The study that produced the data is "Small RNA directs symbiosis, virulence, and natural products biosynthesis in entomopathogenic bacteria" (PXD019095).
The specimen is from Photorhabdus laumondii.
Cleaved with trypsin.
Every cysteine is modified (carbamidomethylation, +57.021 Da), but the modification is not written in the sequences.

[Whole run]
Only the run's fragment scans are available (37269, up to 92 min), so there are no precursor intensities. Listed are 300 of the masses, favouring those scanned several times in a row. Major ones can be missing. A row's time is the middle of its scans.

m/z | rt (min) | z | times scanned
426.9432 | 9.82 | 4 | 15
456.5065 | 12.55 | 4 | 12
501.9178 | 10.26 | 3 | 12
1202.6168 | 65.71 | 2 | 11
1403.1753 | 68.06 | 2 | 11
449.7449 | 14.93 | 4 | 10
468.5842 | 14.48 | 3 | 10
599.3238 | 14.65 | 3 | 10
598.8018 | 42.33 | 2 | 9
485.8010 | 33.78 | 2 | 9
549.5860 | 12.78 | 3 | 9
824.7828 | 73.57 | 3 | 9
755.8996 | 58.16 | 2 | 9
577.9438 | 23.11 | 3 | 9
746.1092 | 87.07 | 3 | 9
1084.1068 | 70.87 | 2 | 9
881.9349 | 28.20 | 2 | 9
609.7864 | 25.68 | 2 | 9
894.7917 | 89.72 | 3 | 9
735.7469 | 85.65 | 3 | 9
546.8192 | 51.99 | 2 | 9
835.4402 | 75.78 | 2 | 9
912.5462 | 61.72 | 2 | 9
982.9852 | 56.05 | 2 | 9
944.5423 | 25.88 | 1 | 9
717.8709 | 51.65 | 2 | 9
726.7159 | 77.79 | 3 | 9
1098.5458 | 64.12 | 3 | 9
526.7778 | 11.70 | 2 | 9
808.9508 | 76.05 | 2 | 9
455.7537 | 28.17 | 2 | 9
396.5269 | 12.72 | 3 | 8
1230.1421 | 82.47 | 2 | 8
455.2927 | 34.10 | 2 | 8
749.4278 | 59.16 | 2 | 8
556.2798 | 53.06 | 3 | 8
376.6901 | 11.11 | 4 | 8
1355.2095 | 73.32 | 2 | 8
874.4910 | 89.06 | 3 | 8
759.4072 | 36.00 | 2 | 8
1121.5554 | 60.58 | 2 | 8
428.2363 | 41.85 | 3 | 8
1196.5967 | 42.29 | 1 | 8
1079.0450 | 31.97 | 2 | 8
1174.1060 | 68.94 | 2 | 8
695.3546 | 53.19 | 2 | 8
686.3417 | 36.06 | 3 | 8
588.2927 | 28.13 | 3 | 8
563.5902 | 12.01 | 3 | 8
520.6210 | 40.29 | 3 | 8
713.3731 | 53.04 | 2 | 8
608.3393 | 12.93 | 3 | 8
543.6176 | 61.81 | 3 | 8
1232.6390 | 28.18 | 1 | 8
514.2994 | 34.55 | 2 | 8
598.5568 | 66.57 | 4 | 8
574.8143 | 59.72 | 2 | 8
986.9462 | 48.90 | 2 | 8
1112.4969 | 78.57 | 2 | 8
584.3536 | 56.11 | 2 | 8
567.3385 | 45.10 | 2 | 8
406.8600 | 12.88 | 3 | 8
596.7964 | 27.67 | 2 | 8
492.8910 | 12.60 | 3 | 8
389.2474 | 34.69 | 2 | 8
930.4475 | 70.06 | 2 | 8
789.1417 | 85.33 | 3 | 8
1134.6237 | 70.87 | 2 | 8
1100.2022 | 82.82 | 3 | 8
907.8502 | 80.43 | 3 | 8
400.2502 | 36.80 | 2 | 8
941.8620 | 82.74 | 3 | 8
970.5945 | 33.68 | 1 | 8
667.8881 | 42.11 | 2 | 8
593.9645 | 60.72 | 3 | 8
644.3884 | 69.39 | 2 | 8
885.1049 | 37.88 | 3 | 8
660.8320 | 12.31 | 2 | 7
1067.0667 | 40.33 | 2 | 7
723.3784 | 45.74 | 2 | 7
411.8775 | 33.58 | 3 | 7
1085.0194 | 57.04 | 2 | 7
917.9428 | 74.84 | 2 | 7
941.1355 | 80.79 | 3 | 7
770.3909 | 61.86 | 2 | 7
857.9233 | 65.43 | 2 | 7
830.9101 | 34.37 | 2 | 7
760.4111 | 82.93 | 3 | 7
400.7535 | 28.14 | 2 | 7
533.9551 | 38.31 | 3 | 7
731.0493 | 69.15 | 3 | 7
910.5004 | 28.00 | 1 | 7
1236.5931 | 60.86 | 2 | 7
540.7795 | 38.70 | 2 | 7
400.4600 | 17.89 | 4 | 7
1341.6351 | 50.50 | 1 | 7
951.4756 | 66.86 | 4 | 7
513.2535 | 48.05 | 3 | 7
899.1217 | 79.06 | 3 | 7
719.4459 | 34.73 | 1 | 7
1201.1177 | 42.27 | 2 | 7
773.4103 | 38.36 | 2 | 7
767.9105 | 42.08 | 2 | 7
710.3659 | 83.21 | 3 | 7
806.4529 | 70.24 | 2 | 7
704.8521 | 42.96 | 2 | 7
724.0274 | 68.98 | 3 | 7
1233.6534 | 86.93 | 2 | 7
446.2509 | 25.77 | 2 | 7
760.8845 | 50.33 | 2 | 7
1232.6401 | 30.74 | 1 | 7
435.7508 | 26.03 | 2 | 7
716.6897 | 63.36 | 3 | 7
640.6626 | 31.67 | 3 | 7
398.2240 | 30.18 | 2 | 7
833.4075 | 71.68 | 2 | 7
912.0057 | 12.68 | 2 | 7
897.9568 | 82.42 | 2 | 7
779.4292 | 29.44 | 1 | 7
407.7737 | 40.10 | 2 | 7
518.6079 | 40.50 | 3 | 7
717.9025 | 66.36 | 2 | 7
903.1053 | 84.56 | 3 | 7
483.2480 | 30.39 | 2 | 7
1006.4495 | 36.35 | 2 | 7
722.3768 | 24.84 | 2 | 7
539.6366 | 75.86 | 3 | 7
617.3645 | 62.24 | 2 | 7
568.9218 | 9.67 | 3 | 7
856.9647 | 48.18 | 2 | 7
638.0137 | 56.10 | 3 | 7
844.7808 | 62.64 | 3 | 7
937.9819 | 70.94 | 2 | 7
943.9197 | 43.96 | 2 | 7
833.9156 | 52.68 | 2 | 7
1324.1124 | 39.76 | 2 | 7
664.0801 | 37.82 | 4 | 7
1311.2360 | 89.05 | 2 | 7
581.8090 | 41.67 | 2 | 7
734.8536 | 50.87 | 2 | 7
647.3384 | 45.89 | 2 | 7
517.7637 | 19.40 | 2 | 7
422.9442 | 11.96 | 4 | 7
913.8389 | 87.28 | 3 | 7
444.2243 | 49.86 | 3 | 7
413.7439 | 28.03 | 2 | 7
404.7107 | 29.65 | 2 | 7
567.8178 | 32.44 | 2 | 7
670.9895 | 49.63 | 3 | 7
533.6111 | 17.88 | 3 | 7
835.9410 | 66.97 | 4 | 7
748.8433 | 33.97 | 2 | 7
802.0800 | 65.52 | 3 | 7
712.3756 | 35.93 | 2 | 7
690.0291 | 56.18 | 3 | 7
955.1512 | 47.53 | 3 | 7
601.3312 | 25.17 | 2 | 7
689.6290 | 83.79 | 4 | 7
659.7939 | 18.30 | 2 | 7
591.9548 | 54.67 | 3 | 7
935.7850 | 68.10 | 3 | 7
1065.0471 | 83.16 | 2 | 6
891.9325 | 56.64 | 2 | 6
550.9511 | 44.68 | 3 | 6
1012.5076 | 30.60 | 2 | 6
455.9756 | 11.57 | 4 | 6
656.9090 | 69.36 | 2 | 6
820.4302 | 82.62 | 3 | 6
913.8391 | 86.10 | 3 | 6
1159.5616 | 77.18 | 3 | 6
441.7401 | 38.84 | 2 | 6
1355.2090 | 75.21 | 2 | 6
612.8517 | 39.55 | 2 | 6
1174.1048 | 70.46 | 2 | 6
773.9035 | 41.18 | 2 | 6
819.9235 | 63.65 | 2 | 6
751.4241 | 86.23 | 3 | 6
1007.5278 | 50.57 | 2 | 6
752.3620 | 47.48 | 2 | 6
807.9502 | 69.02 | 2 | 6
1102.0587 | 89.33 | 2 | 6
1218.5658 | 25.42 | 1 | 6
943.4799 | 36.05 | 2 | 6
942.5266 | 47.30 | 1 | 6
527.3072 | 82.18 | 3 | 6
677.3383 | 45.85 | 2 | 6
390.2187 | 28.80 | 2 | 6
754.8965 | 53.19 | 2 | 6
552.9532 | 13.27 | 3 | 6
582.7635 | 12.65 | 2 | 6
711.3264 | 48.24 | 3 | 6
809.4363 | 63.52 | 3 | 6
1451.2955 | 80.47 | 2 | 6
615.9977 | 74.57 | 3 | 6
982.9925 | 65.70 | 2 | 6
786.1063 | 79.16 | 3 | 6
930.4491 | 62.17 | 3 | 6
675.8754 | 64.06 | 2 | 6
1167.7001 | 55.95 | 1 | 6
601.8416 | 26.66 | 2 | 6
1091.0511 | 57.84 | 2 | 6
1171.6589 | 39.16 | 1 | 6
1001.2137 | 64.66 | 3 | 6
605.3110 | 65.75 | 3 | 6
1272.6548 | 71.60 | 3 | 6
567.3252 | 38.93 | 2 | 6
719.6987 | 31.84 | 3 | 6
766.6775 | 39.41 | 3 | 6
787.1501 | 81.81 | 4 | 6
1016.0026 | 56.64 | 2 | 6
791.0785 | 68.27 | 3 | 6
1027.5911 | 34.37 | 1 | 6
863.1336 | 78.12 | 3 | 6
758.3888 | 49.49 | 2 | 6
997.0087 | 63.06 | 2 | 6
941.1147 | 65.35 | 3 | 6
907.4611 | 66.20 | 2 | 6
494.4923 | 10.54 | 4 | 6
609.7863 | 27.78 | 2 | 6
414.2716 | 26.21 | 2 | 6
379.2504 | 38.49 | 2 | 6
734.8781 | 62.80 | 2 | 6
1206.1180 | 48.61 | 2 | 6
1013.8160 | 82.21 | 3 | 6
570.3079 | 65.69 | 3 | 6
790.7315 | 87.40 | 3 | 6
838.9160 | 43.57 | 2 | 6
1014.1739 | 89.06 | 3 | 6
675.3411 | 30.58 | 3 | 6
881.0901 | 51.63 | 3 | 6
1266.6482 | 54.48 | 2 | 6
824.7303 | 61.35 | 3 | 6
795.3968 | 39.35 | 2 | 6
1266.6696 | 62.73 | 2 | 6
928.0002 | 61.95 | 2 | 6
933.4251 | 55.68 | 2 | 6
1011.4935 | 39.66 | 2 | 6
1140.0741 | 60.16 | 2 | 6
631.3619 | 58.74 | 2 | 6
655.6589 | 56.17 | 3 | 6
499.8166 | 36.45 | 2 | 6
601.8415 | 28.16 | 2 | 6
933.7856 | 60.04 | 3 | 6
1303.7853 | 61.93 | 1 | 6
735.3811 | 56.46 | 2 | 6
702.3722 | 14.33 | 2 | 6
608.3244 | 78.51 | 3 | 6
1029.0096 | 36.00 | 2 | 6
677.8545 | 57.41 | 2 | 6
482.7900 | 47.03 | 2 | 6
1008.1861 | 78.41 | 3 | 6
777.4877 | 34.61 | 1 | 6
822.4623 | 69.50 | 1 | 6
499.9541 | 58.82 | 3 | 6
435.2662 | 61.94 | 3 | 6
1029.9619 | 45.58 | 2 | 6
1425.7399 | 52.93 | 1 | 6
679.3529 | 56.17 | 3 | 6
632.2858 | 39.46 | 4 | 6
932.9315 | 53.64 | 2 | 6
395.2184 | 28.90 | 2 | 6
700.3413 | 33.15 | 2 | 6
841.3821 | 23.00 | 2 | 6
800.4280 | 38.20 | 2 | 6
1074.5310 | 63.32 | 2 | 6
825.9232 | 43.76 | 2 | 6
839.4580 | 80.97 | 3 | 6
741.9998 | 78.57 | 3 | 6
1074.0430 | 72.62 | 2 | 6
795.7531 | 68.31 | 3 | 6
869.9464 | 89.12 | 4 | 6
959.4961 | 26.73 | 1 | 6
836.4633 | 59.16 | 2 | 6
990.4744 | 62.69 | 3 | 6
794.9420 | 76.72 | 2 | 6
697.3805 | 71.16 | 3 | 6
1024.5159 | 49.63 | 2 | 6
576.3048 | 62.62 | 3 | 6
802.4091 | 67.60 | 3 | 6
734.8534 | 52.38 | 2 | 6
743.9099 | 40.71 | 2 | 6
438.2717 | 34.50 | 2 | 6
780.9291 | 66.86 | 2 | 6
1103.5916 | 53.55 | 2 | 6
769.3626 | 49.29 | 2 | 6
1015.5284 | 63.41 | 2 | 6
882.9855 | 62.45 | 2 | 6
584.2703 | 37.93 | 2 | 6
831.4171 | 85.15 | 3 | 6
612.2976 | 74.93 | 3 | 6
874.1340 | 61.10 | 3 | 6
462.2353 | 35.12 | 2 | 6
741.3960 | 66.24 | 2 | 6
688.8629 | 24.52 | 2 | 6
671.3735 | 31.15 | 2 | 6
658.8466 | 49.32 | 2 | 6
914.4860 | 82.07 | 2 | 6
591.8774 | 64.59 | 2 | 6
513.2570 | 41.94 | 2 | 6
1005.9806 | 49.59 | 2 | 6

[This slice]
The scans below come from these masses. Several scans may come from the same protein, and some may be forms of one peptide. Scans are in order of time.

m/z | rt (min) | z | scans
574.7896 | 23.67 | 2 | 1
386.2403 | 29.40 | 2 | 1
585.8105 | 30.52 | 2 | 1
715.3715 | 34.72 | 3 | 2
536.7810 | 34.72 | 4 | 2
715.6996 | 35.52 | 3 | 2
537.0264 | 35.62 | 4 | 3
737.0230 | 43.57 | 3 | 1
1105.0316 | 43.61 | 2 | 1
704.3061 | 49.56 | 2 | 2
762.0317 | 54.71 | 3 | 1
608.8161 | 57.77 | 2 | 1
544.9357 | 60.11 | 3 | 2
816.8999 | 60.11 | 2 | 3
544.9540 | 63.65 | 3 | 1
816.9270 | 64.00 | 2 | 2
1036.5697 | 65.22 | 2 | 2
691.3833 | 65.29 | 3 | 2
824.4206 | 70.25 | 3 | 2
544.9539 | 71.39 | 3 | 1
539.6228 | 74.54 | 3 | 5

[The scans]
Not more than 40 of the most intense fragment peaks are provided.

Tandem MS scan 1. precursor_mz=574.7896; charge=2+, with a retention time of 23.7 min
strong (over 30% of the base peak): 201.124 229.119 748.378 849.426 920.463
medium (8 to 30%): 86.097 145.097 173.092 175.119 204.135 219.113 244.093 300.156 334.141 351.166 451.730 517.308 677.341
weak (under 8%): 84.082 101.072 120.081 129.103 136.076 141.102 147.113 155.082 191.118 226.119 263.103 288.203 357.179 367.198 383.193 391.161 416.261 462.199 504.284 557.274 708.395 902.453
Marked peaks: 175.12 y1 +R; 288.20 y2 +L; 416.26 y3 +Q; 517.31 y4 +T; 677.34 y5 +C; 748.38 y6 +A; 849.43 y7 +T; 920.46 y8 +A; 229.12 b2 +DI; 300.16 b3 +A; 902.45 y8-H2O; 451.73 y8-H2O++; 383.19 b4-H2O; 201.12 a2; 145.10 internal AT-CO; 155.08 internal AT-H2O; 173.09 internal AT; 86.10 imm. L/I; 101.07 imm. Q
Candidates, best first: {"DIATACTQLR": 0.99}

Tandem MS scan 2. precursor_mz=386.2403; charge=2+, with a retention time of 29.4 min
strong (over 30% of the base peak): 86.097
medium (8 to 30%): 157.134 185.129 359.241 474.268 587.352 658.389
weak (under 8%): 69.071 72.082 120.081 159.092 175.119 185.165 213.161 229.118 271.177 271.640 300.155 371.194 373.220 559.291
Marked peaks: 175.12 y1 +R; 359.24 y3 +AI; 474.27 y4 +D; 587.35 y5 +I; 658.39 y6 +A; 185.13 b2 +IA; 271.18 y2-NH3; 157.13 a2; 229.12 internal ID; 300.16 internal AID; 371.19 internal AIDA; 86.10 imm. L/I
Candidates, best first: {"IAIDAIR": 0.99}

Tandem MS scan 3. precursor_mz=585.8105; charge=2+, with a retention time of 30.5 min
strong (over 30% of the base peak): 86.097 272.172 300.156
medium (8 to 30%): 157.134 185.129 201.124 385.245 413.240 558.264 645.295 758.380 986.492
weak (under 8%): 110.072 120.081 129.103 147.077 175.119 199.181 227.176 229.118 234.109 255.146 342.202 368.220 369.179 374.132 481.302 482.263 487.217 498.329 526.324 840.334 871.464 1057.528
Marked peaks: 175.12 y1 +R; 272.17 y2 +P; 558.26 y5 +GND; 645.30 y6 +S; 758.38 y7 +L; 871.46 y8 +I; 986.49 y9 +D; 1057.53 y10 +A; 185.13 b2 +IA; 300.16 b3 +D; 413.24 b4 +I; 526.32 b5 +L; 255.15 y2-NH3; 157.13 a2; 385.25 a4; 498.33 a5; 199.18 internal IL-CO; 201.12 internal LS; 227.18 internal IL; 229.12 internal DI; 342.20 internal DIL; 374.13 internal SGND; 86.10 imm. L/I
Candidates, best first: {"IADILSGNDPR": 0.99}

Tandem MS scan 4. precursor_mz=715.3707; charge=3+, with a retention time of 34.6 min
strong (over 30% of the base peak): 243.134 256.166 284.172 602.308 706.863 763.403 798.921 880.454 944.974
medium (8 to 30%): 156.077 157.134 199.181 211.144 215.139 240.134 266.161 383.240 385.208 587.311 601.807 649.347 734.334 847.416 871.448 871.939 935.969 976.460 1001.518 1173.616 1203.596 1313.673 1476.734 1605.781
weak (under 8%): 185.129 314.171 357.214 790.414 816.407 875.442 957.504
Marked peaks: 284.17 y2 +HK; 383.24 y3 +V; 649.35 y11++; 706.86 y12++ +D; 763.40 y13++ +I; 798.92 y14++ +A; 880.45 y15++ +Y; 944.97 y16++ +E; 1001.52 y17++ +I; 256.17 b3 +AAI; 385.21 b4 +E; 847.42 b8; 266.16 y2-H2O; 790.41 y14-NH3++; 871.45 y15-H2O++; 871.94 y15-NH3++; 935.97 y16-H2O++; 357.21 a4; 157.13 internal AI-CO; 185.13 internal AI; 215.14 internal TL; 243.13 internal IE; 314.17 internal AIE
Candidates, best first: {"AAIEYAIDNDRESVTLVHK": 0.99}

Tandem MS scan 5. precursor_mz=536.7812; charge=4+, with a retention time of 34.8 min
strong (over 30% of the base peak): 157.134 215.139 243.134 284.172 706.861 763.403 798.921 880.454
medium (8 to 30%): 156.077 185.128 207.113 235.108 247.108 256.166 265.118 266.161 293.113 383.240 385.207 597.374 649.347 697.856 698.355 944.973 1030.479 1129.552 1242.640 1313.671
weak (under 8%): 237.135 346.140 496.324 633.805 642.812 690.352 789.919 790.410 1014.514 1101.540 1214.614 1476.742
Same neutral mass as scan 4, at another charge and at about the same time. The peaks in common include scan 4's y2, y3, y11++, y12++, y13++, y14++, y15++ and y16++.
Marked peaks: 284.17 y2 +HK; 383.24 y3 +V; 496.32 y4 +L; 597.37 y5 +T; 649.35 y11++; 706.86 y12++ +D; 763.40 y13++ +I; 798.92 y14++ +A; 880.45 y15++ +Y; 944.97 y16++ +E; 256.17 b3 +AAI; 385.21 b4 +E; 266.16 y2-H2O; 697.86 y12-H2O++; 789.92 y14-H2O++; 790.41 y14-NH3++; 157.13 internal AI-CO; 185.13 internal AI; 207.11 internal YA-CO; 215.14 internal TL; 235.11 internal YA; 237.14 internal VH; 243.13 internal IE; 265.12 internal EY-CO; 293.11 internal EY; 698.36 y12-H2O++ isotope
Candidates, best first: {"AAIEYAIDNDRESVTLVHK": 0.99}

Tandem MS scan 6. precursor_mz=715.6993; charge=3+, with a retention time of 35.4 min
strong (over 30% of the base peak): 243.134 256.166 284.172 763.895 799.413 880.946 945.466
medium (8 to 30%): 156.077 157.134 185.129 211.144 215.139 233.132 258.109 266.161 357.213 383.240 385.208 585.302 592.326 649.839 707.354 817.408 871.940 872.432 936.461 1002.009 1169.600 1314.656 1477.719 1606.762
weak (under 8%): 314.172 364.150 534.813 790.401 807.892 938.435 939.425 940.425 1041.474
Relative to scan 5, this peptide measures about 0.98 Da heavier. Recurring here: scan 5's b3, b4, y2 and y3. Moved by the same mass, divided by the ion's charge: that scan's y11++ to 649.84, y12++ to 707.35, y13++ to 763.90, y14++ to 799.41, y15++ to 880.95.
Marked peaks: 284.17 y2 +HK; 383.24 y3 +V; 534.81 y9++; 592.33 y10++ +D; 649.84 y11++ +N[+0.9840]; 707.35 y12++ +D; 763.90 y13++ +I; 799.41 y14++ +A; 880.95 y15++ +Y; 945.47 y16++ +E; 1002.01 y17++ +I; 256.17 b3 +AAI; 385.21 b4 +E; 266.16 y2-H2O; 790.40 y14-H2O++; 871.94 y15-H2O++; 872.43 y15-NH3++; 936.46 y16-H2O++; 357.21 a4; 157.13 internal AI-CO; 185.13 internal AI; 215.14 internal TL; 243.13 internal IE; 314.17 internal AIE; 364.15 internal EYA
Candidates, best first: {"AAIEYAIDN[+0.9840]DRESVTLVHK": 0.99}

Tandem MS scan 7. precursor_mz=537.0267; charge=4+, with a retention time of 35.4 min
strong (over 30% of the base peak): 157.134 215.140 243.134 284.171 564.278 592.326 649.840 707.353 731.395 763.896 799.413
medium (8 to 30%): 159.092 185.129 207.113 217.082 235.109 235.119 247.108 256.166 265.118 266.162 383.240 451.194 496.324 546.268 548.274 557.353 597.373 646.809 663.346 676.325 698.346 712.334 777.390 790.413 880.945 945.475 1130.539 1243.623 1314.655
The same neutral mass as scan 6, at another charge and at about the same time. Recurring here: that scan's y3, y10++, y11++, y12++, y13++, y14++, y15++ and y16++.
Marked peaks: 284.17 y2 +HK; 383.24 y3 +V; 496.32 y4 +L; 597.37 y5 +T; 592.33 y10++; 649.84 y11++ +N[+0.9840]; 707.35 y12++ +D; 763.90 y13++ +I; 799.41 y14++ +A; 880.95 y15++ +Y; 945.48 y16++ +E; 256.17 b3 +AAI; 548.27 b5 +EY; 266.16 y2-H2O; 698.35 y12-H2O++; 790.41 y14-H2O++; 157.13 internal AI-CO; 185.13 internal AI; 207.11 internal YA-CO; 215.14 internal TL; 217.08 internal ES; 235.11 internal YA; 243.13 internal IE
Candidates, best first: {"AAIEYAIDN[+0.9840]DRESVTLVHK": 0.98}

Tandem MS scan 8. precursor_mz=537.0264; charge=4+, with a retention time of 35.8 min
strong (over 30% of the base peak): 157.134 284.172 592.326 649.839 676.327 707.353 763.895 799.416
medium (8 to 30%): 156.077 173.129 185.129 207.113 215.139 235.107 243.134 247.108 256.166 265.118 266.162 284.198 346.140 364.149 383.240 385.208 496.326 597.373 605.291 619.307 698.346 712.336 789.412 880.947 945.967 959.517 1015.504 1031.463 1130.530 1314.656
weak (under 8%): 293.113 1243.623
The same neutral mass as scan 6, at another charge and at about the same time. The peaks in common include scan 6's y2, y3, y10++, y11++, y12++, y13++, y14++ and y15++.
Marked peaks: 284.17 y2 +HK; 383.24 y3 +V; 496.33 y4 +L; 597.37 y5 +T; 592.33 y10++; 649.84 y11++ +N[+0.9840]; 707.35 y12++ +D; 763.90 y13++ +I; 799.42 y14++ +A; 880.95 y15++ +Y; 256.17 b3 +AAI; 385.21 b4 +E; 619.31 b6 +YA; 266.16 y2-H2O; 698.35 y12-H2O++; 157.13 internal AI-CO; 185.13 internal AI; 207.11 internal YA-CO; 215.14 internal TL; 235.11 internal YA; 243.13 internal IE; 265.12 internal EY-CO; 293.11 internal EY; 346.14 internal EYA-H2O; 364.15 internal EYA
Candidates, best first: {"AAIEYAIDN[+0.9840]DRESVTLVHK": 0.98}

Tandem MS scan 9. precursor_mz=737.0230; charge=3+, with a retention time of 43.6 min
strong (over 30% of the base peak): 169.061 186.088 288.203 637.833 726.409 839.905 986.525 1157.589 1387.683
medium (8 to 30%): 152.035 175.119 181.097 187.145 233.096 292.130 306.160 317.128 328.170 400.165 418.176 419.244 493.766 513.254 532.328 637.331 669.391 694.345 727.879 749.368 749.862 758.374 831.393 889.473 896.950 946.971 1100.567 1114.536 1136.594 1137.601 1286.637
Marked peaks: 175.12 y1 +R; 306.16 y2 +M; 419.24 y3 +I; 532.33 y4 +I; 669.39 y5 +H; 726.41 y6 +G; 889.47 y7 +Y; 986.53 y8 +P; 493.77 y8++; 1100.57 y9 +N; 1157.59 y10 +G; 1286.64 y11 +E; 1387.68 y12 +T; 758.37 y13++ +Q; 839.91 y14++ +Y; 946.97 y16++ +TI; 186.09 b2 +GQ; 317.13 b3 +M; 418.18 b4 +T; 749.37 y13-H2O++; 749.86 y13-NH3++; 831.39 y14-NH3++; 169.06 b2-NH3; 400.17 b4-H2O; 513.25 b5-H2O; 233.10 internal MT; 292.13 internal YQ
Candidates, best first: {"GQMTIYQTEGNPYGHIIMR": 0.99}

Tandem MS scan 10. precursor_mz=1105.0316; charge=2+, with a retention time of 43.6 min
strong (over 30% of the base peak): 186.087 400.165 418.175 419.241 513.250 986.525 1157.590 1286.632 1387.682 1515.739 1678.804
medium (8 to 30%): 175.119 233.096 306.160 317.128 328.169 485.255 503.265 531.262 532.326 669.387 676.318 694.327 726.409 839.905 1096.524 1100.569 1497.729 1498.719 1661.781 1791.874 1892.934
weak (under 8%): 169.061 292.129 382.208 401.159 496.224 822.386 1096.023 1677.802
Same neutral mass as scan 9, in a different charge state and at about the same time. The peaks in common include scan 9's y5, y6, y8, y9, y10, y11, y12 and y14++.
Marked peaks: 175.12 y1 +R; 306.16 y2 +M; 419.24 y3 +I; 532.33 y4 +I; 669.39 y5 +H; 726.41 y6 +G; 986.53 y8 +PY; 1100.57 y9 +N; 1157.59 y10 +G; 1286.63 y11 +E; 1387.68 y12 +T; 1515.74 y13 +Q; 1678.80 y14 +Y; 839.91 y14++; 1791.87 y15 +I; 1892.93 y16 +T; 186.09 b2 +GQ; 317.13 b3 +M; 418.18 b4 +T; 531.26 b5 +I; 694.33 b6 +Y; 822.39 b7 +Q; 1497.73 y13-H2O; 1498.72 y13-NH3; 1661.78 y14-NH3; 169.06 b2-NH3; 400.17 b4-H2O; 513.25 b5-H2O; 676.32 b6-H2O; 503.27 a5; 1096.02 precursor-H2O++; 1096.52 precursor-NH3++; 233.10 internal MT; 292.13 internal YQ
Candidates, best first: {"GQMTIYQTEGNPYGHIIMR": 0.99}

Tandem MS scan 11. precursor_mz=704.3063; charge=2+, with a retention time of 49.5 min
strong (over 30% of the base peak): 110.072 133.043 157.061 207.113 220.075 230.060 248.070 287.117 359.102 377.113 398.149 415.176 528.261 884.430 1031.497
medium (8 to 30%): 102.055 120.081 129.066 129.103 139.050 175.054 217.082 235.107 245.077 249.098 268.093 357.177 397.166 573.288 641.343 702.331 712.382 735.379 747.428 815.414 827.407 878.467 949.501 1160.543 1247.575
Marked peaks: 287.12 y2 +HM; 415.18 y3 +Q; 528.26 y4 +I; 641.34 y5 +I; 712.38 y6 +A; 827.41 y7 +D; 884.43 y8 +G; 1031.50 y9 +F; 1160.54 y10 +E; 1247.58 y11 +S; 248.07 b2 +CS; 377.11 b3 +E; 397.17 y3-H2O; 398.15 y3-NH3; 230.06 b2-H2O; 359.10 b3-H2O; 133.04 a1; 220.08 a2; 217.08 internal SE; 357.18 internal GDAI; 102.06 imm. E; 110.07 imm. H; 120.08 imm. F
Candidates, best first: {"CSEFGDAIIQHM": 0.99}

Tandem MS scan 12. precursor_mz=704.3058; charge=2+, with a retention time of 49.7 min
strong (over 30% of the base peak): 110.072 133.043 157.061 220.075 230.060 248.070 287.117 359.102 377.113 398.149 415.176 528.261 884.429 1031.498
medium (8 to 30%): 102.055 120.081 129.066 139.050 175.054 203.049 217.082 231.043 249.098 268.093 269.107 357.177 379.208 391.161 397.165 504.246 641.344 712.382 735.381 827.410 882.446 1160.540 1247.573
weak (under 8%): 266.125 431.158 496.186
The same precursor as scan 11 and at about the same time. The peaks in common include that scan's y4, y5, y6, y7, y8, y9, y10 and y11.
Marked peaks: 287.12 y2 +HM; 415.18 y3 +Q; 528.26 y4 +I; 641.34 y5 +I; 712.38 y6 +A; 827.41 y7 +D; 884.43 y8 +G; 1031.50 y9 +F; 1160.54 y10 +E; 1247.57 y11 +S; 248.07 b2 +CS; 377.11 b3 +E; 269.11 y2-H2O; 397.17 y3-H2O; 398.15 y3-NH3; 230.06 b2-H2O; 359.10 b3-H2O; 133.04 a1; 220.08 a2; 217.08 internal SE; 266.13 internal QH; 357.18 internal GDAI; 379.21 internal IQH; 391.16 internal FGDA; 102.06 imm. E; 110.07 imm. H; 120.08 imm. F
Candidates, best first: {"CSEFGDAIIQHM": 0.99}

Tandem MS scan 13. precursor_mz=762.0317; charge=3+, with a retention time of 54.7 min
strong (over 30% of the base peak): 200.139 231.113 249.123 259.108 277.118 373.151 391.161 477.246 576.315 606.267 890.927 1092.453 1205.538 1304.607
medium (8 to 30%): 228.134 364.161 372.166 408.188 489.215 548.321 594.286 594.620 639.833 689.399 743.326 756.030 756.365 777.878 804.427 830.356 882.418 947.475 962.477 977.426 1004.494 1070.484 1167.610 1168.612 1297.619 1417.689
Marked peaks: 606.27 y5; 743.33 y6 +H; 372.17 y6++; 830.36 y7 +S; 977.43 y8 +F; 489.22 y8++; 1092.45 y9 +D; 1205.54 y10 +I; 1304.61 y11 +V; 1417.69 y12 +L; 777.88 y13++ +H; 890.93 y15++ +PE; 947.48 y16++ +L; 1004.49 y17++ +N; 277.12 b2 +EF; 391.16 b3 +N; 882.42 y15-NH3++; 259.11 b2-H2O; 373.15 b3-H2O; 962.48 b8-H2O; 249.12 a2; 756.03 precursor-H2O+++; 200.14 internal NL-CO; 228.13 internal NL; 364.16 internal PEH; 477.25 internal LPEH; 576.32 internal PEHLV; 689.40 internal PEHLVI; 756.37 precursor-H2O+++ isotope
Candidates, best first: {"EFNLPEHLVIDFSHGNCQK": 0.99}

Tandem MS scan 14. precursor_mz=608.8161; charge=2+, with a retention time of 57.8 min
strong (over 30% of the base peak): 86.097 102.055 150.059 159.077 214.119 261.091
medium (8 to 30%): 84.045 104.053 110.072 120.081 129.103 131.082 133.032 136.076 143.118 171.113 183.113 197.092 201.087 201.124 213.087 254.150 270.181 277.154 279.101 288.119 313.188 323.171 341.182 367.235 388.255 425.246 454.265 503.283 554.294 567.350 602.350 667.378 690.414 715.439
Marked peaks: 150.06 y1 +M; 279.10 y2 +E; 214.12 b2 +VN; 554.29 b6; 667.38 b7 +I; 261.09 y2-H2O; 197.09 b2-NH3; 131.08 internal SA-CO; 159.08 internal SA; 183.11 internal LS-H2O; 201.09 internal AE; 201.12 internal LS; 288.12 internal SAE; 341.18 internal PGSV; 454.27 internal PGSVI; 567.35 internal PGSVIL; 84.05 imm. E-H2O; 86.10 imm. L/I; 102.06 imm. E; 104.05 imm. M
Candidates, best first: {"VNPGSVILSAEM": 0.90}

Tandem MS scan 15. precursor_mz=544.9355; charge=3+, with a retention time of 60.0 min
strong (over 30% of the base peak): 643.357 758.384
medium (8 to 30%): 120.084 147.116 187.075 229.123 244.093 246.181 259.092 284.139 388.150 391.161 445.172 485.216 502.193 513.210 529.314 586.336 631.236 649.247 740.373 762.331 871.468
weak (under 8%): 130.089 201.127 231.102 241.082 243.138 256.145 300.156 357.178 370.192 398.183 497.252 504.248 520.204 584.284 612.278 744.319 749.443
Marked peaks: 246.18 y2 +VK; 529.31 y4 +PW; 586.34 y5 +G; 643.36 y6 +G; 758.38 y7 +D; 871.47 y8 +L; 259.09 b2 +EE; 520.20 b5 +FGG; 649.25 b6 +E; 762.33 b7 +L; 740.37 y7-H2O; 241.08 b2-H2O; 388.15 b3-H2O; 445.17 b4-H2O; 502.19 b5-H2O; 631.24 b6-H2O; 744.32 b7-H2O; 187.08 internal GE; 201.13 internal LD-CO; 229.12 internal LD; 243.14 internal EL; 244.09 internal GGE; 256.15 internal PW-CO; 284.14 internal PW; 300.16 internal GEL; 357.18 internal GGEL; 391.16 internal EFGG; 398.18 internal GGPW
Candidates, best first: {"EEFGGELLDGGPWVK": 0.99}

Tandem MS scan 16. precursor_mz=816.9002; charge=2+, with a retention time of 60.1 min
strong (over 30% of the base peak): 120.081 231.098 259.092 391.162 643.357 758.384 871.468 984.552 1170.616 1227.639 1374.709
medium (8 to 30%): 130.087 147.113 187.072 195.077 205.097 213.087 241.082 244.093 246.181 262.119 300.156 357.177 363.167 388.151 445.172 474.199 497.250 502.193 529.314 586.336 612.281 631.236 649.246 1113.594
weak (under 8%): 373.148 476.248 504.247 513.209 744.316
The same neutral mass as scan 15, in a different charge state and at about the same time. Recurring here: scan 15's b2, b6, y2, y4, y5, y6, y7 and y8.
Marked peaks: 147.11 y1 +K; 246.18 y2 +V; 529.31 y4 +PW; 586.34 y5 +G; 643.36 y6 +G; 758.38 y7 +D; 871.47 y8 +L; 984.55 y9 +L; 1113.59 y10 +E; 1170.62 y11 +G; 1227.64 y12 +G; 1374.71 y13 +F; 259.09 b2 +EE; 649.25 b6; 130.09 y1-NH3; 241.08 b2-H2O; 388.15 b3-H2O; 445.17 b4-H2O; 502.19 b5-H2O; 631.24 b6-H2O; 744.32 b7-H2O; 231.10 a2; 187.07 internal GE; 205.10 internal FG; 244.09 internal GGE; 262.12 internal FGG; 300.16 internal GEL; 357.18 internal GGEL; 391.16 internal EFGG; 120.08 imm. F
Candidates, best first: {"EEFGGELLDGGPWVK": 0.99}

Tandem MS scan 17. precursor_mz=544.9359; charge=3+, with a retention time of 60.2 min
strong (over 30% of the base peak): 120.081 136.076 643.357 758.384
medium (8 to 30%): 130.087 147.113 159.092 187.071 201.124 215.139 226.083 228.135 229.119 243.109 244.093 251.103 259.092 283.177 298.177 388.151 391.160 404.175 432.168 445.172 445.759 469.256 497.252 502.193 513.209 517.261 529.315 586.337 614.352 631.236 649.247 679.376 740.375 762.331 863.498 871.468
The same neutral mass as scan 16, at another charge and at about the same time. The peaks in common include scan 16's b2, b6, y1, y4, y5, y6, y7 and y8.
Marked peaks: 147.11 y1 +K; 529.32 y4 +PWV; 586.34 y5 +G; 643.36 y6 +G; 758.38 y7 +D; 871.47 y8 +L; 259.09 b2 +EE; 649.25 b6; 762.33 b7 +L; 130.09 y1-NH3; 740.38 y7-H2O; 388.15 b3-H2O; 445.17 b4-H2O; 502.19 b5-H2O; 631.24 b6-H2O; 187.07 internal GE; 201.12 internal LD-CO; 226.08 internal GGE-H2O; 229.12 internal LD; 244.09 internal GGE; 391.16 internal EFGG; 120.08 imm. F; 159.09 imm. W
Candidates, best first: {"EEFGGELLDGGPWVK": 0.99}

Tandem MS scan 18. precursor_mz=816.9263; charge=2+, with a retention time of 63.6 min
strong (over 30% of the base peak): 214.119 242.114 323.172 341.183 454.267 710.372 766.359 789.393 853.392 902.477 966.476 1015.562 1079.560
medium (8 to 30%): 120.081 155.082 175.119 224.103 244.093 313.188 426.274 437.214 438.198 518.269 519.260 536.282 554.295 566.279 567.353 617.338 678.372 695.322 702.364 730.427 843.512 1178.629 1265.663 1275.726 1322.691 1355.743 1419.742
Compared with scan 14, the neutral mass is about 416.22 Da heavier. The peaks in common include scan 14's b2 and b6. Shifted by that mass: that scan's y1 to 566.28 (y4 here), y2 to 695.32 (y5 here).
Marked peaks: 175.12 y1 +R; 566.28 y4 +MM[+15.9949]L; 695.32 y5 +E; 766.36 y6 +A; 853.39 y7 +S; 966.48 y8 +L; 1079.56 y9 +I; 1178.63 y10 +V; 1265.66 y11 +S; 1322.69 y12 +G; 1419.74 y13 +P; 710.37 y13++; 214.12 b2 +VN; 554.30 b6; 702.36 y6-CH4SO; 789.39 y7-CH4SO; 902.48 y8-CH4SO; 1015.56 y9-CH4SO; 1355.74 y13-CH4SO; 678.37 y13-CH4SO++; 437.21 b5-H2O; 438.20 b5-NH3; 536.28 b6-H2O; 155.08 internal PG; 224.10 internal PGS-H2O; 242.11 internal PGS; 341.18 internal PGSV; 454.27 internal PGSVI; 567.35 internal PGSVIL
Candidates, best first: {"VNPGSVILSAEMM[+15.9949]LR": 0.55, "VNPGSVILSAEM[+15.9949]MLR": 0.40}
Positional isomers that this scan does not fully resolve.

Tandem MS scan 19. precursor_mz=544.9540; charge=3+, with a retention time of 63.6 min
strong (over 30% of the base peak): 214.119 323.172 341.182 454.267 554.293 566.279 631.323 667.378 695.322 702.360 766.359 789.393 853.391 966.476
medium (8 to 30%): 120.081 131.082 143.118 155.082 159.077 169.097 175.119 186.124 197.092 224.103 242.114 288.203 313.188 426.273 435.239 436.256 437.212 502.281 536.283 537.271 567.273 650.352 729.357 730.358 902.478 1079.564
Compared with scan 14, the neutral mass is about 416.22 Da heavier. Recurring here: that scan's b2, b6 and b7. Shifted by that mass: scan 14's y1 to 566.28 (y4 here), y2 to 695.32 (y5 here).
Marked peaks: 175.12 y1 +R; 288.20 y2 +L; 435.24 y3 +M[+15.9949]; 566.28 y4 +M; 695.32 y5 +E; 766.36 y6 +A; 853.39 y7 +S; 966.48 y8 +L; 1079.56 y9 +I; 214.12 b2 +VN; 554.29 b6; 667.38 b7 +I; 502.28 y4-CH4SO; 631.32 y5-CH4SO; 702.36 y6-CH4SO; 789.39 y7-CH4SO; 902.48 y8-CH4SO; 197.09 b2-NH3; 437.21 b5-H2O; 536.28 b6-H2O; 537.27 b6-NH3; 650.35 b7-NH3; 186.12 a2; 131.08 internal SA-CO; 155.08 internal PG; 159.08 internal SA; 224.10 internal PGS-H2O; 242.11 internal PGS; 341.18 internal PGSV; 454.27 internal PGSVI; 567.27 y4 isotope
Candidates, best first: {"VNPGSVILSAEMM[+15.9949]LR": 0.95, "VNPGSVILSAEM[+15.9949]MLR": 0.05}
Positional isomers that this scan does not fully resolve.

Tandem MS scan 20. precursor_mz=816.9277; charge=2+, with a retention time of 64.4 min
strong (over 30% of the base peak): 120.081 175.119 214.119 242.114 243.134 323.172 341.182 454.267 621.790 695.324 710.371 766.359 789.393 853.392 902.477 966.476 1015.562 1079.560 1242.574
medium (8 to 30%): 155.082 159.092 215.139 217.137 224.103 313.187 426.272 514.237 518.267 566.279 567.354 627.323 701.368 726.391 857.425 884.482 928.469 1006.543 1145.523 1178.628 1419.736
Same neutral mass as scan 19, in a different charge state. The peaks in common include scan 19's b2, y1, y4, y5, y6, y7, y8 and y9.
Marked peaks: 175.12 y1 +R; 566.28 y4 +MM[+15.9949]L; 695.32 y5 +E; 766.36 y6 +A; 853.39 y7 +S; 966.48 y8 +L; 1079.56 y9 +I; 1178.63 y10 +V; 1419.74 y13 +PGS; 710.37 y13++; 214.12 b2 +VN; 789.39 y7-CH4SO; 902.48 y8-CH4SO; 1015.56 y9-CH4SO; 701.37 y13-H2O++; 224.10 internal PGS-H2O; 242.11 internal PGS; 341.18 internal PGSV; 454.27 internal PGSVI; 567.35 internal PGSVIL
Candidates, best first: {"VNPGSVILSAEMM[+15.9949]LR": 0.60, "VNPGSVILSAEM[+15.9949]MLR": 0.40}
Positional isomers that this scan does not fully resolve.

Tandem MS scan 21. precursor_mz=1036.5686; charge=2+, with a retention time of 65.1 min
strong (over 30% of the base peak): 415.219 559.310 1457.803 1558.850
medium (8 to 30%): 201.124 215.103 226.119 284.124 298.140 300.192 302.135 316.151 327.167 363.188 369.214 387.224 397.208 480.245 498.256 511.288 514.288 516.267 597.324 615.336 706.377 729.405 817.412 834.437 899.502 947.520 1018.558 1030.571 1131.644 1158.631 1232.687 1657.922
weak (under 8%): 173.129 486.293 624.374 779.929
Marked peaks: 363.19 y3 +SEK; 559.31 y5 +PV; 706.38 y6 +F; 834.44 y7 +Q; 947.52 y8 +I; 1018.56 y9 +A; 1131.64 y10 +L; 1232.69 y11 +T; 1457.80 y13 +PQ; 729.41 y13++; 1558.85 y14 +T; 779.93 y14++; 1657.92 y15 +V; 215.10 b2 +VD; 302.14 b3 +S; 415.22 b4 +L; 514.29 b5 +V; 615.34 b6 +T; 817.41 y7-NH3; 284.12 b3-H2O; 397.21 b4-H2O; 597.32 b6-H2O; 387.22 a4; 486.29 a5; 173.13 internal SL-CO; 201.12 internal SL; 226.12 internal PQ; 298.14 internal DSL-H2O; 300.19 internal SLV; 316.15 internal DSL; 327.17 internal TPQ; 511.29 internal PQTLA; 624.37 internal PQTLAI
Candidates, best first: {"VDSLVTPQTLAIQFPVSEK": 0.99}

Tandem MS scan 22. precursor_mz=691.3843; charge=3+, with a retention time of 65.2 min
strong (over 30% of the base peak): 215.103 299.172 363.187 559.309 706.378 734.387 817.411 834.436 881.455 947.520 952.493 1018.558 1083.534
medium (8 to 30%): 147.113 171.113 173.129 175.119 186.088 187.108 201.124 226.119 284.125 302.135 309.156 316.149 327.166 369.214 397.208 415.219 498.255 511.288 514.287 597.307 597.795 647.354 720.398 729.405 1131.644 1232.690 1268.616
Same neutral mass as scan 21, in a different charge state and at about the same time. Recurring here: that scan's y5, y6, y7, y8, y9, y10, y11 and y13++.
Marked peaks: 147.11 y1 +K; 363.19 y3 +SE; 559.31 y5 +PV; 706.38 y6 +F; 834.44 y7 +Q; 947.52 y8 +I; 1018.56 y9 +A; 1131.64 y10 +L; 1232.69 y11 +T; 729.41 y13++ +PQ; 215.10 b2 +VD; 302.14 b3 +S; 415.22 b4 +L; 514.29 b5 +V; 817.41 y7-NH3; 720.40 y13-H2O++; 284.13 b3-H2O; 397.21 b4-H2O; 187.11 a2; 173.13 internal SL-CO; 201.12 internal SL; 226.12 internal PQ; 309.16 internal TPQ-H2O; 316.15 internal DSL; 327.17 internal TPQ; 511.29 internal PQTLA
Candidates, best first: {"VDSLVTPQTLAIQFPVSEK": 0.99}

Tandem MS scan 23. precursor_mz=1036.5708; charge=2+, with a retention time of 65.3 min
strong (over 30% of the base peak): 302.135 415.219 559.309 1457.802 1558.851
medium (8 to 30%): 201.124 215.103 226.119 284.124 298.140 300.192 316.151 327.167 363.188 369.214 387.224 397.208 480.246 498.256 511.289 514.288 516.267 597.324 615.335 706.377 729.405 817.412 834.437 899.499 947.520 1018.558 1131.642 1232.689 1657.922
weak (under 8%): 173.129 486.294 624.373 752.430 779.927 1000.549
The same neutral mass as scan 22, at another charge and at about the same time. Recurring here: that scan's y5, y6, y7, y8, y9, y10, y11 and y13++.
Marked peaks: 363.19 y3 +SEK; 559.31 y5 +PV; 706.38 y6 +F; 834.44 y7 +Q; 947.52 y8 +I; 1018.56 y9 +A; 1131.64 y10 +L; 1232.69 y11 +T; 1457.80 y13 +PQ; 729.41 y13++; 1558.85 y14 +T; 779.93 y14++; 1657.92 y15 +V; 215.10 b2 +VD; 302.14 b3 +S; 415.22 b4 +L; 514.29 b5 +V; 615.34 b6 +T; 817.41 y7-NH3; 1000.55 y9-H2O; 284.12 b3-H2O; 397.21 b4-H2O; 597.32 b6-H2O; 387.22 a4; 486.29 a5; 173.13 internal SL-CO; 201.12 internal SL; 226.12 internal PQ; 298.14 internal DSL-H2O; 300.19 internal SLV; 316.15 internal DSL; 327.17 internal TPQ; 511.29 internal PQTLA; 624.37 internal PQTLAI
Candidates, best first: {"VDSLVTPQTLAIQFPVSEK": 0.99}

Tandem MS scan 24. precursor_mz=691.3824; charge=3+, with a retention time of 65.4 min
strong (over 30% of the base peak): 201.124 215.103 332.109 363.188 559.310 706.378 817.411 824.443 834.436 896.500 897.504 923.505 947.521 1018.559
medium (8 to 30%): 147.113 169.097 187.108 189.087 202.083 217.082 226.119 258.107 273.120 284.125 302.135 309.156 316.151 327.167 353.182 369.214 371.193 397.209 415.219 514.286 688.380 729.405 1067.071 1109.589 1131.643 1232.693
Same neutral mass as scan 23, at another charge and at about the same time. Recurring here: that scan's y5, y6, y7, y8, y9, y10, y11 and y13++.
Marked peaks: 147.11 y1 +K; 363.19 y3 +SE; 559.31 y5 +PV; 706.38 y6 +F; 834.44 y7 +Q; 947.52 y8 +I; 1018.56 y9 +A; 1131.64 y10 +L; 1232.69 y11 +T; 729.41 y13++ +PQ; 215.10 b2 +VD; 302.14 b3 +S; 415.22 b4 +L; 514.29 b5 +V; 817.41 y7-NH3; 284.13 b3-H2O; 397.21 b4-H2O; 187.11 a2; 189.09 internal SE-CO; 201.12 internal SL; 217.08 internal SE; 226.12 internal PQ; 309.16 internal TPQ-H2O; 316.15 internal DSL; 327.17 internal TPQ
Candidates, best first: {"VDSLVTPQTLAIQFPVSEK": 0.99}

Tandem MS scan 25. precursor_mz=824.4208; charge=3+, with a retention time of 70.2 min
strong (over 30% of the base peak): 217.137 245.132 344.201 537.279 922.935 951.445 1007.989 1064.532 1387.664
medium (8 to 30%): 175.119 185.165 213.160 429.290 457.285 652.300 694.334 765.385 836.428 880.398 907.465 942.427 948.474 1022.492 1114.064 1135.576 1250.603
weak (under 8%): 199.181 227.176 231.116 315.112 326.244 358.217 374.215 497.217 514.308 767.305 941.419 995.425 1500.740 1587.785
Marked peaks: 175.12 y1 +R; 374.22 y3 +AQ; 537.28 y4 +Y; 652.30 y5 +D; 765.39 y6 +L; 836.43 y7 +A; 907.47 y8 +A; 1022.49 y9 +D; 1135.58 y10 +I; 1250.60 y11 +D; 1387.66 y12 +H; 694.33 y12++; 1500.74 y13 +I; 1587.79 y14 +S; 922.94 y16++ +PC; 951.45 y17++ +G; 1007.99 y18++ +I; 1064.53 y19++ +I; 1114.06 y20++ +V; 245.13 b2 +LM; 344.20 b3 +V; 457.29 b4 +I; 217.14 a2; 429.29 a4; 185.17 internal VI-CO; 199.18 internal II-CO; 213.16 internal VI; 227.18 internal II; 231.12 internal MV; 315.11 internal GPC; 326.24 internal VII
Candidates, best first: {"LMVIIGPCSIHDIDAALDYAQR": 0.99}

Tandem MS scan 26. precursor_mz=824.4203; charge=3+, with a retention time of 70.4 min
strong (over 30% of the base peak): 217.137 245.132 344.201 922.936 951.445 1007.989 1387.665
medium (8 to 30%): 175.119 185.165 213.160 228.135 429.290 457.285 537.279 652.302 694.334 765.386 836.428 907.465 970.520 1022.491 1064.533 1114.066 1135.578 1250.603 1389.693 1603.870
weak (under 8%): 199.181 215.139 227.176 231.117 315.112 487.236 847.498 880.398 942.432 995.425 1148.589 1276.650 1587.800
Same precursor as scan 25 and at about the same time. Shared peaks include that scan's y11, y12, y12++, y16++, y17++, y18++, y19++ and y20++.
Marked peaks: 175.12 y1 +R; 537.28 y4 +YAQ; 652.30 y5 +D; 765.39 y6 +L; 836.43 y7 +A; 907.47 y8 +A; 1022.49 y9 +D; 1135.58 y10 +I; 1250.60 y11 +D; 1387.67 y12 +H; 694.33 y12++; 922.94 y16++; 951.45 y17++ +G; 1007.99 y18++ +I; 1064.53 y19++ +I; 1114.07 y20++ +V; 245.13 b2 +LM; 344.20 b3 +V; 457.29 b4 +I; 942.43 y17-H2O++; 217.14 a2; 429.29 a4; 185.17 internal VI-CO; 199.18 internal II-CO; 213.16 internal VI; 227.18 internal II; 231.12 internal MV; 315.11 internal GPC
Candidates, best first: {"LMVIIGPCSIHDIDAALDYAQR": 0.99}
Likely interfering peptide: VQQAIDTITLLQMEIEELKEK, 3+, precursor 824.78. Ions: 228.14 b2; 970.52 b9; 1148.59 y9; 1276.65 y10; 1603.87 y13

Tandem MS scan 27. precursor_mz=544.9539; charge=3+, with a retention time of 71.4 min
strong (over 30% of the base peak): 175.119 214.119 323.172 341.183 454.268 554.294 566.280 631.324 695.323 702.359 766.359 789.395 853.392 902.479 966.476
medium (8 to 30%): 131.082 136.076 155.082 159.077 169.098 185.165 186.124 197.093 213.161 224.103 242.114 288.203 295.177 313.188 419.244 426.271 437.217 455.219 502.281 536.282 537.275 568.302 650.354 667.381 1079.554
Same precursor as scan 19, but 8 min later. A modification may sit on another residue here, which would move the fragments between the two sites. Shared peaks include scan 19's y1, y2, y4, y5, y6, y7, y8 and y9.
Marked peaks: 175.12 y1 +R; 288.20 y2 +L; 419.24 y3 +M; 566.28 y4 +M[+15.9949]; 695.32 y5 +E; 766.36 y6 +A; 853.39 y7 +S; 966.48 y8 +L; 1079.55 y9 +I; 214.12 b2 +VN; 554.29 b6; 667.38 b7 +I; 502.28 y4-CH4SO; 631.32 y5-CH4SO; 702.36 y6-CH4SO; 789.40 y7-CH4SO; 902.48 y8-CH4SO; 197.09 b2-NH3; 437.22 b5-H2O; 536.28 b6-H2O; 650.35 b7-NH3; 186.12 a2; 131.08 internal SA-CO; 155.08 internal PG; 159.08 internal SA; 185.17 internal VI-CO; 213.16 internal VI; 224.10 internal PGS-H2O; 242.11 internal PGS; 341.18 internal PGSV; 454.27 internal PGSVI
Candidates, best first: {"VNPGSVILSAEM[+15.9949]MLR": 0.90, "VNPGSVILSAEMM[+15.9949]LR": 0.10}
Positional isomers that this scan does not fully resolve.

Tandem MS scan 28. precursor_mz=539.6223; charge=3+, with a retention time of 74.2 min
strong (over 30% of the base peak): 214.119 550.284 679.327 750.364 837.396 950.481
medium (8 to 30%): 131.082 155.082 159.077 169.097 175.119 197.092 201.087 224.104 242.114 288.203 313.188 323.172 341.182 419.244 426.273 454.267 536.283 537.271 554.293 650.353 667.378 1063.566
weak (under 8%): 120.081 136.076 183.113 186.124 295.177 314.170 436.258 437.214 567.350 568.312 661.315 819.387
Relative to scan 27, this peptide measures about 15.99 Da lighter. The peaks in common include that scan's b2, b6, b7, y1, y2 and y3. Moved by the same mass: that scan's y4 to 550.28, y5 to 679.33, y6 to 750.36, y7 to 837.40, y8 to 950.48.
Marked peaks: 175.12 y1 +R; 288.20 y2 +L; 419.24 y3 +M; 550.28 y4 +M; 679.33 y5 +E; 750.36 y6 +A; 837.40 y7 +S; 950.48 y8 +L; 1063.57 y9 +I; 214.12 b2 +VN; 554.29 b6; 667.38 b7 +I; 661.32 y5-H2O; 819.39 y7-H2O; 197.09 b2-NH3; 437.21 b5-H2O; 536.28 b6-H2O; 537.27 b6-NH3; 650.35 b7-NH3; 186.12 a2; 131.08 internal SA-CO; 155.08 internal PG; 159.08 internal SA; 201.09 internal AE; 224.10 internal PGS-H2O; 242.11 internal PGS; 341.18 internal PGSV; 454.27 internal PGSVI; 567.35 internal PGSVIL
Candidates, best first: {"VNPGSVILSAEMMLR": 0.99}

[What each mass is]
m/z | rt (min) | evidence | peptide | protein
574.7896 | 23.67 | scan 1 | DIATACTQLR | Phospho-2-dehydro-3-deoxyheptonate aldolase (A0A6L9JFW6)
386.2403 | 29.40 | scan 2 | IAIDAIR | Phospho-2-dehydro-3-deoxyheptonate aldolase (A0A6L9JFW6)
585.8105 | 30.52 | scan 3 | IADILSGNDPR | Phospho-2-dehydro-3-deoxyheptonate aldolase (A0A6L9JFW6)
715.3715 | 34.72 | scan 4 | AAIEYAIDNDRESVTLVHK | Isocitrate dehydrogenase [NADP] (A0A6L9JME1)
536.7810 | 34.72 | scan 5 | AAIEYAIDNDRESVTLVHK | Isocitrate dehydrogenase [NADP] (A0A6L9JME1)
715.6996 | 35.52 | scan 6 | AAIEYAIDN[+0.9840]DRESVTLVHK | Isocitrate dehydrogenase [NADP] (A0A6L9JME1)
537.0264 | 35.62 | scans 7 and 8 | AAIEYAIDN[+0.9840]DRESVTLVHK | Isocitrate dehydrogenase [NADP] (A0A6L9JME1)
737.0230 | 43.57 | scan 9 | GQMTIYQTEGNPYGHIIMR | Phospho-2-dehydro-3-deoxyheptonate aldolase (A0A6L9JFW6)
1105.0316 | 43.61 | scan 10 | GQMTIYQTEGNPYGHIIMR | Phospho-2-dehydro-3-deoxyheptonate aldolase (A0A6L9JFW6)
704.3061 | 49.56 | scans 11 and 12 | CSEFGDAIIQHM | Isocitrate dehydrogenase [NADP] (A0A6L9JME1)
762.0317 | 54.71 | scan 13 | EFNLPEHLVIDFSHGNCQK | Phospho-2-dehydro-3-deoxyheptonate aldolase (A0A6L9JFW6)
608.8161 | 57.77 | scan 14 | VNPGSVILSAEM | Isocitrate dehydrogenase [NADP] (A0A6L9JME1)
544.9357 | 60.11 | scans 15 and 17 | EEFGGELLDGGPWVK | Isocitrate dehydrogenase [NADP] (A0A6L9JME1)
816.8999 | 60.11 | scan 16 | EEFGGELLDGGPWVK | Isocitrate dehydrogenase [NADP] (A0A6L9JME1)
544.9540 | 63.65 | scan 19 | VNPGSVILSAEMM[+15.9949]LR (site uncertain) | Isocitrate dehydrogenase [NADP] (A0A6L9JME1)
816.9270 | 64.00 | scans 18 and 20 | VNPGSVILSAEMM[+15.9949]LR (site uncertain) | Isocitrate dehydrogenase [NADP] (A0A6L9JME1)
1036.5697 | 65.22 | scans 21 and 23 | VDSLVTPQTLAIQFPVSEK | Phospho-2-dehydro-3-deoxyheptonate aldolase (A0A6L9JFW6)
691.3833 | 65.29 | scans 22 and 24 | VDSLVTPQTLAIQFPVSEK | Phospho-2-dehydro-3-deoxyheptonate aldolase (A0A6L9JFW6)
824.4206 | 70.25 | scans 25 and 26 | LMVIIGPCSIHDIDAALDYAQR | Phospho-2-dehydro-3-deoxyheptonate aldolase (A0A6L9JFW6)
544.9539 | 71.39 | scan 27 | VNPGSVILSAEM[+15.9949]MLR (site uncertain) | Isocitrate dehydrogenase [NADP] (A0A6L9JME1)
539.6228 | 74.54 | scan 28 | VNPGSVILSAEMMLR | Isocitrate dehydrogenase [NADP] (A0A6L9JME1)

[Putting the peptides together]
- Scans 1, 2, 3, 9, 10, 13, 21, 22, 23, 24, 25 and 26: 7 peptides of Phospho-2-dehydro-3-deoxyheptonate aldolase (GPY51_01940, A0A6L9JFW6). These scans cover residues 12-30, 42-74, 194-200, 215-233 and 244-272 of its 348 residues.
- Scans 4, 5, 6, 7, 8, 11, 12, 14, 15, 16, 17, 18, 19, 20, 27 and 28: 5 peptides of Isocitrate dehydrogenase [NADP] (GPY51_01380, A0A6L9JME1). These scans cover residues 213-231, 252-266, 352-366 and 406-417 of its 417 residues.